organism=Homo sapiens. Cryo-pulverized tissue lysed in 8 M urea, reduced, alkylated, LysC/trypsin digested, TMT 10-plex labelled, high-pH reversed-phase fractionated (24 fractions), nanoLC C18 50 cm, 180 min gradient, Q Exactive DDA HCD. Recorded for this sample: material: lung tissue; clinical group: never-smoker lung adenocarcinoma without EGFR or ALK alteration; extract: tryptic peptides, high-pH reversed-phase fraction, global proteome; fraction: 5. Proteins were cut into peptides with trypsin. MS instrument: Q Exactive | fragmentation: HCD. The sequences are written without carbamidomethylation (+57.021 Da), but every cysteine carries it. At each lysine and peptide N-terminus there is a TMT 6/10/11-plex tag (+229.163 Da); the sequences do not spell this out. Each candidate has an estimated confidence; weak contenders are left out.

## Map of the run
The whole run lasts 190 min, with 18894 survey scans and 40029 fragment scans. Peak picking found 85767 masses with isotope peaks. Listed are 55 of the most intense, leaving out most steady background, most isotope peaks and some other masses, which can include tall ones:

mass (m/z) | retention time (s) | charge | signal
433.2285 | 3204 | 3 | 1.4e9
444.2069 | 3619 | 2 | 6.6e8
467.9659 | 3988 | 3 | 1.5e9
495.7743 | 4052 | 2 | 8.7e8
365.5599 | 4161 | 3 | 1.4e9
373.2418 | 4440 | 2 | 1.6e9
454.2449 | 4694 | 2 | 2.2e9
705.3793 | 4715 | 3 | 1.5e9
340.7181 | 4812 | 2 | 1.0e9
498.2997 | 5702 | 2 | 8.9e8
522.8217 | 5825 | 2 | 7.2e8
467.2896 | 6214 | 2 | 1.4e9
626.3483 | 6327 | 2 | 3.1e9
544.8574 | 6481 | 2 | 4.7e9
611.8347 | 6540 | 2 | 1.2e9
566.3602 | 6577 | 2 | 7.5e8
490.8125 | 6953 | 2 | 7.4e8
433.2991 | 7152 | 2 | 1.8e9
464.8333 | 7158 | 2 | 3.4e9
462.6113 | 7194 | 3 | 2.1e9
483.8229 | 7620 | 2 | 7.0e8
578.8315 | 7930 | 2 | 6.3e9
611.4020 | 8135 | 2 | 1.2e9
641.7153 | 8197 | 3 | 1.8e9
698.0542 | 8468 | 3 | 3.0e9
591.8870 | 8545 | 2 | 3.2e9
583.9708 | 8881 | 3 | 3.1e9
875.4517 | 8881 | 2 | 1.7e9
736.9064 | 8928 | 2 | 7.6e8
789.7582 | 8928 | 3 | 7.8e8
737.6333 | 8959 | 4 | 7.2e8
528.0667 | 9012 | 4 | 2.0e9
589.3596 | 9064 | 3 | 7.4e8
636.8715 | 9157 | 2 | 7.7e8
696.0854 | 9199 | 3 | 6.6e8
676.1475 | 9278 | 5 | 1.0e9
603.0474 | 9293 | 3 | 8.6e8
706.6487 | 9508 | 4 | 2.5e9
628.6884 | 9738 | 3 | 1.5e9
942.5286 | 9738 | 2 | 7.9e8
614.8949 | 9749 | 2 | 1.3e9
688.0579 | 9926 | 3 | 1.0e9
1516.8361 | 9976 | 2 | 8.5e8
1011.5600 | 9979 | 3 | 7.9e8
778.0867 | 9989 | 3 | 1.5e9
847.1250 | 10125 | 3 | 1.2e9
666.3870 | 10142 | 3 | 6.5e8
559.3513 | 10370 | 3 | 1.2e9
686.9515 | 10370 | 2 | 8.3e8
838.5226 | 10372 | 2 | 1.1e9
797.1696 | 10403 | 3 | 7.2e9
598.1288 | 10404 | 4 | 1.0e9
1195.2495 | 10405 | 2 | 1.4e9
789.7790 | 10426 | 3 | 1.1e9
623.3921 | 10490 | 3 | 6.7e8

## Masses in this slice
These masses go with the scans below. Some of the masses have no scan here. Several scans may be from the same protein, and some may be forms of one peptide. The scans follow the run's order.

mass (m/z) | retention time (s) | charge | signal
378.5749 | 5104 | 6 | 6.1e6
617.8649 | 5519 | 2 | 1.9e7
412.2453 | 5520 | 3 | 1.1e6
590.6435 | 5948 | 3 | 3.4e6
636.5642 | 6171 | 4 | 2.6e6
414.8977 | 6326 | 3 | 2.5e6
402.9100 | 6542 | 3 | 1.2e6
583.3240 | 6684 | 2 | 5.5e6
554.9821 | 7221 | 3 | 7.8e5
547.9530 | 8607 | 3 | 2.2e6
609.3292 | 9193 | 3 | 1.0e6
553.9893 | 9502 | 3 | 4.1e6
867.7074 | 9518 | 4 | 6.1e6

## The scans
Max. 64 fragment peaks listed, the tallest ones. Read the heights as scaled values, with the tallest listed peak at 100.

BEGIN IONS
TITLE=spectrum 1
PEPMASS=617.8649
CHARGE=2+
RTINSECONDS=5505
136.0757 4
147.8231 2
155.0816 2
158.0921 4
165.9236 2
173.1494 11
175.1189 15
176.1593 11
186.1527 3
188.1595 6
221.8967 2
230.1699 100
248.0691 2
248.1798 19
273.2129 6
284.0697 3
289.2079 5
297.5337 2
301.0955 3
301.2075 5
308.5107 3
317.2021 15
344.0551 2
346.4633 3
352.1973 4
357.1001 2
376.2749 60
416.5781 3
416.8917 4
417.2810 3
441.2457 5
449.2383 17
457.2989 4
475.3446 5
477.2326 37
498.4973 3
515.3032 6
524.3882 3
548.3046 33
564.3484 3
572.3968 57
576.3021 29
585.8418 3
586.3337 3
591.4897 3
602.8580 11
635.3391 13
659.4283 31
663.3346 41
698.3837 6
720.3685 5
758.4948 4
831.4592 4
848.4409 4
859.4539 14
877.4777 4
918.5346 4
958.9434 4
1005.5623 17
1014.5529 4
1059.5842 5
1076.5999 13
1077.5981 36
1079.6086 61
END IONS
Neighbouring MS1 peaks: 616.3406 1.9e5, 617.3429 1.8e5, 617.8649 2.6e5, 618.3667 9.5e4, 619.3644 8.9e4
Annotated peaks:
m/z 376.2749: y1
m/z 475.3446: y2
m/z 572.3968: y3
m/z 659.4283: y4
m/z 758.4948: y5
m/z 918.5346: y6
m/z 317.2021: b1
m/z 477.2326: b2
m/z 576.3021: b3
m/z 663.3346: b4
m/z 859.4539: b6
m/z 289.2079: a1
m/z 449.2383: a2
m/z 548.3046: a3
m/z 635.3391: a4
m/z 831.4592: a6
m/z 230.1699: cleaved tag
Peptide call: SCVSPVK (confidence 99%)
From: Antileukoproteinase (SLPI, P03973)

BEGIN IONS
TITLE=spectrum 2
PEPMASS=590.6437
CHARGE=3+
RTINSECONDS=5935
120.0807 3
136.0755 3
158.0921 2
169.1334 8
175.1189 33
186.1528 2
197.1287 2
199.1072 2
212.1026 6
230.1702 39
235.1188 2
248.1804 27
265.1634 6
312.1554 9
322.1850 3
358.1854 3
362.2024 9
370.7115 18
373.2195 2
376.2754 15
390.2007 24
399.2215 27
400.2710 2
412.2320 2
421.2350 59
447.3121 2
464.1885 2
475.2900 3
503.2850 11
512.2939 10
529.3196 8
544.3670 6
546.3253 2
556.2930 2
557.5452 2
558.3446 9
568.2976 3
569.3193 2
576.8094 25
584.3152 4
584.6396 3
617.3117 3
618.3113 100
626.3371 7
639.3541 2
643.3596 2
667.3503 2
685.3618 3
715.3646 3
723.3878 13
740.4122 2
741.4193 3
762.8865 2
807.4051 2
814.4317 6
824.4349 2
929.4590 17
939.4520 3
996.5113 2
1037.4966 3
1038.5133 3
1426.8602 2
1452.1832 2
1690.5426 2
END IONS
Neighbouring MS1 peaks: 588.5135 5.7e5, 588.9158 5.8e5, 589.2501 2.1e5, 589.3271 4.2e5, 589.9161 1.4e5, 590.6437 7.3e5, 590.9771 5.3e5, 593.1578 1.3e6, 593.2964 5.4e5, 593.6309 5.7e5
Annotated peaks:
m/z 175.1189: y1
m/z 529.3196: y4
m/z 265.1634: y4^2
m/z 643.3596: y5
m/z 322.1850: y5^2
m/z 740.4122: y6
m/z 370.7115: y6^2
m/z 421.2350: y7^2
m/z 576.8094: y10^2
m/z 390.2007: b1
m/z 503.2850: b2
m/z 618.3113: b3
m/z 715.3646: b4
m/z 814.4317: b5
m/z 929.4590: b6
m/z 158.0921: y1-NH3
m/z 512.2939: y4-NH3
m/z 626.3371: y5-NH3
m/z 723.3878: y6-NH3
m/z 824.4349: y7-NH3
m/z 412.2320: y7-H2O^2
m/z 568.2976: y10-NH3^2
m/z 362.2024: a1
m/z 475.2900: a2
m/z 584.6396: precursor-H2O^3
m/z 169.1334: PV-CO internal
m/z 197.1287: PV internal
m/z 199.1072: TP internal
m/z 212.1026: PN internal
m/z 312.1554: DPV internal
m/z 230.1702: cleaved tag
Peptide call: CLDPVDTPNPTRR (confidence 99%)
From: Antileukoproteinase (SLPI, P03973)

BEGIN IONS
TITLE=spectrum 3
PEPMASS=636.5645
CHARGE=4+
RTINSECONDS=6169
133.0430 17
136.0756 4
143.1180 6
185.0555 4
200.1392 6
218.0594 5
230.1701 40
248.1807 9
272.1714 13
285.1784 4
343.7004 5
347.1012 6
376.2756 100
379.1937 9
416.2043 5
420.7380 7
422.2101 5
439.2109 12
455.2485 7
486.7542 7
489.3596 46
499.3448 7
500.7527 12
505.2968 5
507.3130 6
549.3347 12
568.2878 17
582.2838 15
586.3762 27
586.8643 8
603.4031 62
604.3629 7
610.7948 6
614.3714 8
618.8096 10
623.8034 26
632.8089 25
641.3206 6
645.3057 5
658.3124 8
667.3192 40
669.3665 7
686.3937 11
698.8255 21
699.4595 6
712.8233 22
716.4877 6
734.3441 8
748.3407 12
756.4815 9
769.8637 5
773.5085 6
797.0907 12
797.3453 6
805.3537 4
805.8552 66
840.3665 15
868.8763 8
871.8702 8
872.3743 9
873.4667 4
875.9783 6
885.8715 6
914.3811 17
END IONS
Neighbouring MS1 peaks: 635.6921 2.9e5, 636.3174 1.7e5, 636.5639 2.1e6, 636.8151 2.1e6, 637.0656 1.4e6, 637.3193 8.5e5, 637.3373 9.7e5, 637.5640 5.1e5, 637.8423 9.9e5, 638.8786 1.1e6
Annotated peaks:
m/z 376.2756: y1
m/z 489.3596: y2
m/z 603.4031: y3
m/z 716.4877: y4
m/z 773.5085: y5
m/z 549.3347: b2
m/z 686.3937: b3
m/z 343.7004: b3^2
m/z 420.7380: b5^2
m/z 500.7527: b6^2
m/z 582.2838: b7^2
m/z 632.8089: b8^2
m/z 422.2101: b8^3
m/z 712.8233: b9^2
m/z 748.3407: b10^2
m/z 805.8552: b11^2
m/z 885.8715: b12^2
m/z 914.3811: b13^2
m/z 586.3762: y3-NH3
m/z 699.4595: y4-NH3
m/z 756.4815: y5-NH3
m/z 669.3665: b3-NH3
m/z 623.8034: b8-H2O^2
m/z 797.3453: b11-NH3^2
m/z 218.0594: GC internal
m/z 347.1012: CAD internal
m/z 133.0430: C(cam) immonium
m/z 136.0756: Y immonium
m/z 230.1701: cleaved tag
Peptide call: YRHPGCYTCADCGLNLK (confidence 99%)
From: PDZ and LIM domain protein 2 (PDLIM2, Q96JY6)

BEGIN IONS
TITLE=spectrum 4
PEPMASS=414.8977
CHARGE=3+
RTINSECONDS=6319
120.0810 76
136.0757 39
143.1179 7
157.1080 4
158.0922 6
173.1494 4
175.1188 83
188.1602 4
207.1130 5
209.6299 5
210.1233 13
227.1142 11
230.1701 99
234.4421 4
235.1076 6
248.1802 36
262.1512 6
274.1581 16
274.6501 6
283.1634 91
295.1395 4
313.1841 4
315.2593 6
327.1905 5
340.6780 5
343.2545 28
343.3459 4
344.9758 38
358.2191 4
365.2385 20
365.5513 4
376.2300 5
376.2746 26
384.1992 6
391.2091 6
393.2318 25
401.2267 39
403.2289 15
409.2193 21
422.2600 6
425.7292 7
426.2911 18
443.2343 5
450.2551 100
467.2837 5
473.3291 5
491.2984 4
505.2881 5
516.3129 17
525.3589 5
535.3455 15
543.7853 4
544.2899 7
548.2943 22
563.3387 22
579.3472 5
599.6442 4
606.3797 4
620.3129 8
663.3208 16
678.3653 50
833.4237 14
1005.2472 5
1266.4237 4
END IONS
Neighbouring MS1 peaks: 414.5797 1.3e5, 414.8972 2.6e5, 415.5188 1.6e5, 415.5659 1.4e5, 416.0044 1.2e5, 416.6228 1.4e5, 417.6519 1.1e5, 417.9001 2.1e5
Annotated peaks:
m/z 175.1188: y1
m/z 209.6299: y3^2
m/z 283.1634: y4^2
m/z 340.6780: y5^2
m/z 425.7292: y7^2
m/z 393.2318: b1
m/z 450.2551: b2
m/z 563.3387: b3
m/z 678.3653: b4
m/z 157.1080: y1-H2O
m/z 158.0922: y1-NH3
m/z 401.2267: y3-NH3
m/z 548.2943: y4-NH3
m/z 274.1581: y4-H2O^2
m/z 274.6501: y4-NH3^2
m/z 663.3208: y5-NH3
m/z 833.4237: y7-NH3
m/z 365.2385: a1
m/z 422.2600: a2
m/z 535.3455: a3
m/z 409.2193: precursor-NH3^3
m/z 207.1130: FS-CO internal
m/z 235.1076: FS internal
m/z 391.2091: FSR internal
m/z 120.0810: F immonium
m/z 136.0757: Y immonium
m/z 230.1701: cleaved tag
Peptide call: YGIDFSRR (confidence 95%)
From: Protein Wnt-7b (WNT7B, P56706)

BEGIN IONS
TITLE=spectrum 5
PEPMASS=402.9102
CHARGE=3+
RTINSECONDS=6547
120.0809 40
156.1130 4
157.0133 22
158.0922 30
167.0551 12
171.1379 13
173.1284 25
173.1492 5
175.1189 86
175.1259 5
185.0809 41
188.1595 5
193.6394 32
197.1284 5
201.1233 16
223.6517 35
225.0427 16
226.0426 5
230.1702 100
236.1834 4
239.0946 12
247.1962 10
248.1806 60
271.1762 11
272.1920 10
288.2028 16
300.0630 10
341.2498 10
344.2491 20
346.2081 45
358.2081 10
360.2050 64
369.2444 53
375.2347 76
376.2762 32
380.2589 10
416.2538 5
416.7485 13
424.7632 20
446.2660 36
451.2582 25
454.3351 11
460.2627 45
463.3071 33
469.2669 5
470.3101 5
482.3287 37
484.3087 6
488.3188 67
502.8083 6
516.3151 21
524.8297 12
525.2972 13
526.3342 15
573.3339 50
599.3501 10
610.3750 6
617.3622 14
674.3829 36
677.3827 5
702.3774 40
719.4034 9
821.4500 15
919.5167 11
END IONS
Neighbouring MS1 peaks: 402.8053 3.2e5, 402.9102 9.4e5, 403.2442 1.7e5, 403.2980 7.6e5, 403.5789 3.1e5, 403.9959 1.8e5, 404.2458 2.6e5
Annotated peaks:
m/z 175.1189: y1
m/z 288.2028: y2
m/z 375.2347: y3
m/z 488.3188: y4
m/z 617.3622: y5
m/z 674.3829: y6
m/z 821.4500: y7
m/z 193.6394: b1^2
m/z 719.4034: b4
m/z 360.2050: b4^2
m/z 416.7485: b5^2
m/z 919.5167: b6
m/z 460.2627: b6^2
m/z 158.0922: y1-NH3
m/z 271.1762: y2-NH3
m/z 358.2081: y3-NH3
m/z 470.3101: y4-H2O
m/z 599.3501: y5-H2O
m/z 516.3151: b2-NH3
m/z 573.3339: b3-NH3
m/z 702.3774: b4-NH3
m/z 451.2582: b6-H2O^2
m/z 173.1284: IS-CO internal
m/z 201.1233: IS internal
m/z 120.0809: F immonium
m/z 230.1702: cleaved tag
Peptide call: RFGEISLR (confidence 99%)
From: Putative RNA-binding protein 15B (RBM15B, Q8NDT2)

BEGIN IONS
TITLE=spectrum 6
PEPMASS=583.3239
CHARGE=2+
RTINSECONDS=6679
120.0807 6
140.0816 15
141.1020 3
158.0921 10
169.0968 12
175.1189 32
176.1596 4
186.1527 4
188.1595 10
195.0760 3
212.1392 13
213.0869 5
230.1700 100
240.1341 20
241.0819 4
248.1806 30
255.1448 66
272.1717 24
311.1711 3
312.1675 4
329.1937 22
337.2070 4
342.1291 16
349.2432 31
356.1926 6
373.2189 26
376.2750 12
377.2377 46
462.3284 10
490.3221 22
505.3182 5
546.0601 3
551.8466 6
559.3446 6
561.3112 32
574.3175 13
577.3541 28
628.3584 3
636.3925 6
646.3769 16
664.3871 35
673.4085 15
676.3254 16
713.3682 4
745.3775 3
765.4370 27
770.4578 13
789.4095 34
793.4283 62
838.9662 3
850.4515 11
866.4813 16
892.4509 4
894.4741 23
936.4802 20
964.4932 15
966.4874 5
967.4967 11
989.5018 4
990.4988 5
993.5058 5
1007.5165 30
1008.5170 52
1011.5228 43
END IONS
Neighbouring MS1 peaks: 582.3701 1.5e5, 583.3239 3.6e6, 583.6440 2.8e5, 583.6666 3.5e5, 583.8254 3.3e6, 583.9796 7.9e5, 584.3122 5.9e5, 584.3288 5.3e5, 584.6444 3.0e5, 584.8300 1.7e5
Annotated peaks:
m/z 175.1189: y1
m/z 272.1717: y2
m/z 373.2189: y3
m/z 676.3254: y6
m/z 789.4095: y7
m/z 377.2377: b1
m/z 490.3221: b2
m/z 577.3541: b3
m/z 664.3871: b4
m/z 793.4283: b5
m/z 894.4741: b6
m/z 158.0921: y1-NH3
m/z 255.1448: y2-NH3
m/z 356.1926: y3-NH3
m/z 559.3446: b3-H2O
m/z 646.3769: b4-H2O
m/z 349.2432: a1
m/z 462.3284: a2
m/z 636.3925: a4
m/z 765.4370: a5
m/z 866.4813: a6
m/z 574.3175: precursor-H2O^2
m/z 120.0807: F immonium
m/z 230.1700: cleaved tag
Peptide call: FLSSETPR (confidence 99%)
From: Malonate--CoA ligase ACSF3, mitochondrial (ACSF3, Q4G176)

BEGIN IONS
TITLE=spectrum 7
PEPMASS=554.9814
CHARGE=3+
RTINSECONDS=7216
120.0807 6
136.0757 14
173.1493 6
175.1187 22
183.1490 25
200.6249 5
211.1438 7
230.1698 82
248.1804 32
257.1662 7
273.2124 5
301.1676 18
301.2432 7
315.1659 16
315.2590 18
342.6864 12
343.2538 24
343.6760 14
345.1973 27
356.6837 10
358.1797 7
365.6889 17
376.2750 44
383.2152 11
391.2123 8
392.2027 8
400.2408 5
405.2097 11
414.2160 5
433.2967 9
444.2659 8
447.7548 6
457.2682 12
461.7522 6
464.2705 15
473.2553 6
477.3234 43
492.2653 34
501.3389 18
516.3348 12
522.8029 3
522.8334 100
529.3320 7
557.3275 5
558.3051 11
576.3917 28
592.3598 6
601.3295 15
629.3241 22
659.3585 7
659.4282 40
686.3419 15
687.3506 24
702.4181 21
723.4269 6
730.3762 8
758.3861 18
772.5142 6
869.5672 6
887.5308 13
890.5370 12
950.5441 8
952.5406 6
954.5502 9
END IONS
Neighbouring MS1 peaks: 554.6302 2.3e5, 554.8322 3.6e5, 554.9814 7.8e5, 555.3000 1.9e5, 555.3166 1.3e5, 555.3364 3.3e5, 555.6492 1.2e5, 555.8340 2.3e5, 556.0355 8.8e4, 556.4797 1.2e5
Annotated peaks:
m/z 376.2750: y1
m/z 477.3234: y2
m/z 576.3917: y3
m/z 723.4269: y4
m/z 345.1973: b1
m/z 492.2653: b2
m/z 629.3241: b3
m/z 315.1659: b3^2
m/z 730.3762: b4
m/z 365.6889: b4^2
m/z 414.2160: b5^2
m/z 659.4282: y4-CH4SO
m/z 772.5142: y5-CH4SO
m/z 869.5672: y6-CH4SO
m/z 356.6837: b4-H2O^2
m/z 405.2097: b5-H2O^2
m/z 461.7522: b6-H2O^2
m/z 464.2705: a2
m/z 601.3295: a3
m/z 358.1797: PIM[Oxidation] internal
m/z 120.0807: F immonium
m/z 230.1698: cleaved tag
Peptide call: DFHTPIM[Oxidation]VTK (confidence 99%)
From: PDZ and LIM domain protein 2 (PDLIM2, Q96JY6)

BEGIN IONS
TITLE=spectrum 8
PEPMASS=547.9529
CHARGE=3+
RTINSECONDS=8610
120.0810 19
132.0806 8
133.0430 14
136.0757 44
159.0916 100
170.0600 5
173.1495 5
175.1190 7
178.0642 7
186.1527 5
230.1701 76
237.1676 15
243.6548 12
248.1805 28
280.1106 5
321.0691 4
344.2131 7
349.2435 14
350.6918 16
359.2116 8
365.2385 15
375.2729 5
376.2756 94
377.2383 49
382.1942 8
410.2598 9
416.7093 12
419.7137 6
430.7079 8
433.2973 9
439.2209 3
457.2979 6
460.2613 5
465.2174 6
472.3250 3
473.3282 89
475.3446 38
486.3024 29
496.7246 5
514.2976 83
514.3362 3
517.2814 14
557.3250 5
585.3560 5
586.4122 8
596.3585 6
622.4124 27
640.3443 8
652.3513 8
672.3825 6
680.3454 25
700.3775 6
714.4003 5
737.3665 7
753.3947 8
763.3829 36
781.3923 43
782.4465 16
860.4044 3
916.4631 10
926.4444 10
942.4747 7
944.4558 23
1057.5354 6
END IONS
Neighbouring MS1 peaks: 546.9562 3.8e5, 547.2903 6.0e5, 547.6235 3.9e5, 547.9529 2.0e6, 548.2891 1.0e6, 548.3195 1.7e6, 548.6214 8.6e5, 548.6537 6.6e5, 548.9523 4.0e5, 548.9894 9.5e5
Annotated peaks:
m/z 376.2756: y1
m/z 475.3446: y2
m/z 622.4124: y3
m/z 782.4465: y4
m/z 942.4747: y5
m/z 377.2383: b1
m/z 514.2976: b2
m/z 700.3775: b3
m/z 350.6918: b3^2
m/z 860.4044: b4
m/z 430.7079: b4^2
m/z 349.2435: a1
m/z 486.3024: a2
m/z 672.3825: a3
m/z 321.0691: CC internal
m/z 120.0810: F immonium
m/z 133.0430: C(cam) immonium
m/z 159.0916: W immonium
m/z 230.1701: cleaved tag
Peptide call: FHWCCFVK (confidence 99%)
From: Protein Wnt-7b (WNT7B, P56706) (or a close relative)
Probable co-eluting peptide: ETGYTYILPK (3+), giving b2 460.2613, y2 473.3282, b3 517.2814, y3 586.4122, b4 680.3454, b5 781.3923, b6 944.4558, b7 1057.5354

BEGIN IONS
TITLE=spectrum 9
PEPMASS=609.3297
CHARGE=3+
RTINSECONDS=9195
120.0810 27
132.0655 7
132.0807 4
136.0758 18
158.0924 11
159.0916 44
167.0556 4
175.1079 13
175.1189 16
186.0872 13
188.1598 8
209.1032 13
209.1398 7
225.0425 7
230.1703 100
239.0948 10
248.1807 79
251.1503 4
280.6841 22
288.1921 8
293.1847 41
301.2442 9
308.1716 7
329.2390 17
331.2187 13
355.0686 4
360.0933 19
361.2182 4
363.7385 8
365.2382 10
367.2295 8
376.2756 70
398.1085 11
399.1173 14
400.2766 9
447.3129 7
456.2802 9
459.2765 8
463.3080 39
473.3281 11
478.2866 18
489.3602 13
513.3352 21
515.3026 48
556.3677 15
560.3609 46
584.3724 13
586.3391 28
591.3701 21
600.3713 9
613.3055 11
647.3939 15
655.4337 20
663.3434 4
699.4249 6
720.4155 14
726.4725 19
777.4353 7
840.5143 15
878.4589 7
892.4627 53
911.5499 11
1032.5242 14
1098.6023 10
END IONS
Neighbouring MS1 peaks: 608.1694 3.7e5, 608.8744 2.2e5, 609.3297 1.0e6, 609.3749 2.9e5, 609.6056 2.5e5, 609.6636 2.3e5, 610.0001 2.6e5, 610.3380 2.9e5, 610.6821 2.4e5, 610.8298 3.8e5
Annotated peaks:
m/z 376.2756: y1
m/z 463.3080: y2
m/z 560.3609: y3
m/z 280.6841: y3^2
m/z 647.3939: y4
m/z 331.2187: b1
m/z 478.2866: b2
m/z 591.3701: b3
m/z 720.4155: b4
m/z 777.4353: b5
m/z 892.4627: b6
m/z 1032.5242: y7-NH3
m/z 120.0810: F immonium
m/z 159.0916: W immonium
m/z 230.1703: cleaved tag
Peptide call: TFLEGDWTSPSK (confidence 99%)
From: Putative RNA-binding protein 15B (RBM15B, Q8NDT2)

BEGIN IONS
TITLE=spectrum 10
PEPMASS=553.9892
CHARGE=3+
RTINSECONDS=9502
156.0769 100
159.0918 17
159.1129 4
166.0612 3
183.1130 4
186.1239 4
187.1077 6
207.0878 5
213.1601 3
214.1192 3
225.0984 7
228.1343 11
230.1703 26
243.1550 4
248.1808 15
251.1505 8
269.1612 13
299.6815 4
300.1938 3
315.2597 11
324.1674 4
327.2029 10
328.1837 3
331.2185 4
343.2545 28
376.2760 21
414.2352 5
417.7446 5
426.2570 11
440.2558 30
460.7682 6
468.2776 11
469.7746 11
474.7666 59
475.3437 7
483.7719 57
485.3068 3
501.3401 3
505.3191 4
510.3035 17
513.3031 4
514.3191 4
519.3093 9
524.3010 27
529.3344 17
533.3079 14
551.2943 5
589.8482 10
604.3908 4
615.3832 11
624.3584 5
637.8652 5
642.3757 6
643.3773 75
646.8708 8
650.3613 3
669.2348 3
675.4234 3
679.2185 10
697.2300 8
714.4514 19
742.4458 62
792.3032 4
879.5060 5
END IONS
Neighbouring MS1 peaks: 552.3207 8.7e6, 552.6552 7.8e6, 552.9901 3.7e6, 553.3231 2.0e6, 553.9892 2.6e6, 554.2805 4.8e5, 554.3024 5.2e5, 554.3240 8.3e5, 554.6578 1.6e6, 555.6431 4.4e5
Annotated peaks:
m/z 156.0769: y1
m/z 269.1612: y2
m/z 343.2545: b1
m/z 529.3344: b2
m/z 643.3773: b3
m/z 742.4458: b4
m/z 879.5060: b5
m/z 440.2558: b5^2
m/z 483.7719: b6^2
m/z 533.3079: b7^2
m/z 589.8482: b8^2
m/z 646.8708: b9^2
m/z 251.1505: y2-H2O
m/z 474.7666: b6-H2O^2
m/z 524.3010: b7-H2O^2
m/z 637.8652: b9-H2O^2
m/z 315.2597: a1
m/z 501.3401: a2
m/z 615.3832: a3
m/z 714.4514: a4
m/z 159.1129: SV-CO internal
m/z 186.1239: NV-CO internal
m/z 187.1077: SV internal
m/z 207.0878: HS-H2O internal
m/z 213.1601: VL internal
m/z 214.1192: NV internal
m/z 225.0984: HS internal
m/z 228.1343: LN internal
m/z 300.1938: SVL internal
m/z 324.1674: VHS internal
m/z 327.2029: VLN internal
m/z 414.2352: SVLN internal
m/z 159.0918: W immonium
m/z 230.1703: cleaved tag
Peptide call: IWNVHSVLNVLH (confidence 99%)
From: Eukaryotic translation initiation factor 3 subunit L (EIF3L, Q9Y262)

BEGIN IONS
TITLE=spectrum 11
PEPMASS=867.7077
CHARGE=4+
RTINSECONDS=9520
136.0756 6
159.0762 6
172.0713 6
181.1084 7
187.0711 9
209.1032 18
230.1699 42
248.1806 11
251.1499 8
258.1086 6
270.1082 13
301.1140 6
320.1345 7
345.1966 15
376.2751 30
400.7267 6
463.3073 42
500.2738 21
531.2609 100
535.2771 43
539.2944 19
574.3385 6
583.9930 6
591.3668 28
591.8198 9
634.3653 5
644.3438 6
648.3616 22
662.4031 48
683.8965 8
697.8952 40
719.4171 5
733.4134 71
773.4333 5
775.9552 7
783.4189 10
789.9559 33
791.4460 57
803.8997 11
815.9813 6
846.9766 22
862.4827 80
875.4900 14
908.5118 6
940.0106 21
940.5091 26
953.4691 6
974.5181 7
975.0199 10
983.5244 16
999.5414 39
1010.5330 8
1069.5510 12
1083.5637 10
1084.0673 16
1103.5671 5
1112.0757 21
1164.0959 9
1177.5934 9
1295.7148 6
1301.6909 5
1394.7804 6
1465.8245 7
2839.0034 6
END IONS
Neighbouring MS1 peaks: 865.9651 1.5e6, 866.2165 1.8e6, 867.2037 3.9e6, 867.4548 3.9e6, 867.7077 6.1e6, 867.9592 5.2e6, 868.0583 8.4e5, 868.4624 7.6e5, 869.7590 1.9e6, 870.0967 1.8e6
Annotated peaks:
m/z 376.2751: y1
m/z 463.3073: y2
m/z 591.3668: y3
m/z 662.4031: y4
m/z 791.4460: y5
m/z 862.4827: y6
m/z 999.5414: y7
m/z 500.2738: y7^2
m/z 345.1966: b1
m/z 531.2609: b3
m/z 644.3438: b4
m/z 400.7267: b5^2
m/z 1069.5510: b8
m/z 535.2771: b8^2
m/z 591.8198: b9^2
m/z 1295.7148: b10
m/z 648.3616: b10^2
m/z 1394.7804: b11
m/z 697.8952: b11^2
m/z 1465.8245: b12
m/z 733.4134: b12^2
m/z 789.9559: b13^2
m/z 846.9766: b14^2
m/z 875.4900: b15^2
m/z 940.0106: b16^2
m/z 983.5244: b17^2
m/z 1083.5637: b19^2
m/z 1112.0757: b20^2
m/z 1177.5934: b21^2
m/z 574.3385: y3-NH3
m/z 773.4333: y5-H2O
m/z 783.4189: b5-NH3
m/z 974.5181: b17-H2O^2
m/z 975.0199: b17-NH3^2
m/z 1010.5330: b18-NH3^2
m/z 1103.5671: b20-NH3^2
m/z 159.0762: SA internal
m/z 172.0713: NG internal
m/z 181.1084: HA-CO internal
m/z 187.0711: AD internal
m/z 209.1032: HA internal
m/z 251.1499: LH internal
m/z 258.1086: AEG internal
m/z 270.1082: PGD internal
m/z 301.1140: NGE internal
m/z 230.1699: cleaved tag
m/z 940.5091: b16^2+i
m/z 1084.0673: b19^2+i
Peptide call: DADLRPGDIIVAINGESAEGMLHAEAQSK at M+2 (confidence 99%)
From: PDZ and LIM domain protein 2 (PDLIM2, Q96JY6)

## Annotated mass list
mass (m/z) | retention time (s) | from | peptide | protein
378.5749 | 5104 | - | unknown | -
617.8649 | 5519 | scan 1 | SCVSPVK | SLPI
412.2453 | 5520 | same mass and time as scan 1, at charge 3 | SCVSPVK | SLPI
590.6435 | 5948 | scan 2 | CLDPVDTPNPTRR | SLPI
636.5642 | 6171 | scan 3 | YRHPGCYTCADCGLNLK | PDLIM2
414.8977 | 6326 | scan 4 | YGIDFSRR | WNT7B
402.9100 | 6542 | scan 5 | RFGEISLR | RBM15B
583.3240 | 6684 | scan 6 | FLSSETPR | ACSF3
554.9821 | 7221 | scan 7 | DFHTPIM[Oxidation]VTK | PDLIM2
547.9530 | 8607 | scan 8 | FHWCCFVK | WNT7B (or a close relative)
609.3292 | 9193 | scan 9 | TFLEGDWTSPSK | RBM15B
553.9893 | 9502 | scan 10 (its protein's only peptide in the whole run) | IWNVHSVLNVLH | EIF3L (rests on one peptide)
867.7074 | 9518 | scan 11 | DADLRPGDIIVAINGESAEGMLHAEAQSK at M+2 | PDLIM2

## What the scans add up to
- Scans 1 and 2: 2 peptides of Antileukoproteinase (SLPI, P03973). These scans cover residues 72-84 and 125-131 of its 132 residues.
- Scans 3, 7 and 11: 3 peptides of PDZ and LIM domain protein 2 (PDLIM2, Q96JY6). These scans cover residues 22-31, 40-68 and 305-321 of its 352 residues.
- Scans 4 and 8: 2 peptides of Protein Wnt-7b (WNT7B, P56706). These scans cover residues 158-165 and 328-335 of its 349 residues. 1 of the peptides could also come from a close relative.
- Scans 5 and 9: 2 peptides of Putative RNA-binding protein 15B (RBM15B, Q8NDT2). These scans cover residues 165-172 and 544-555 of its 890 residues.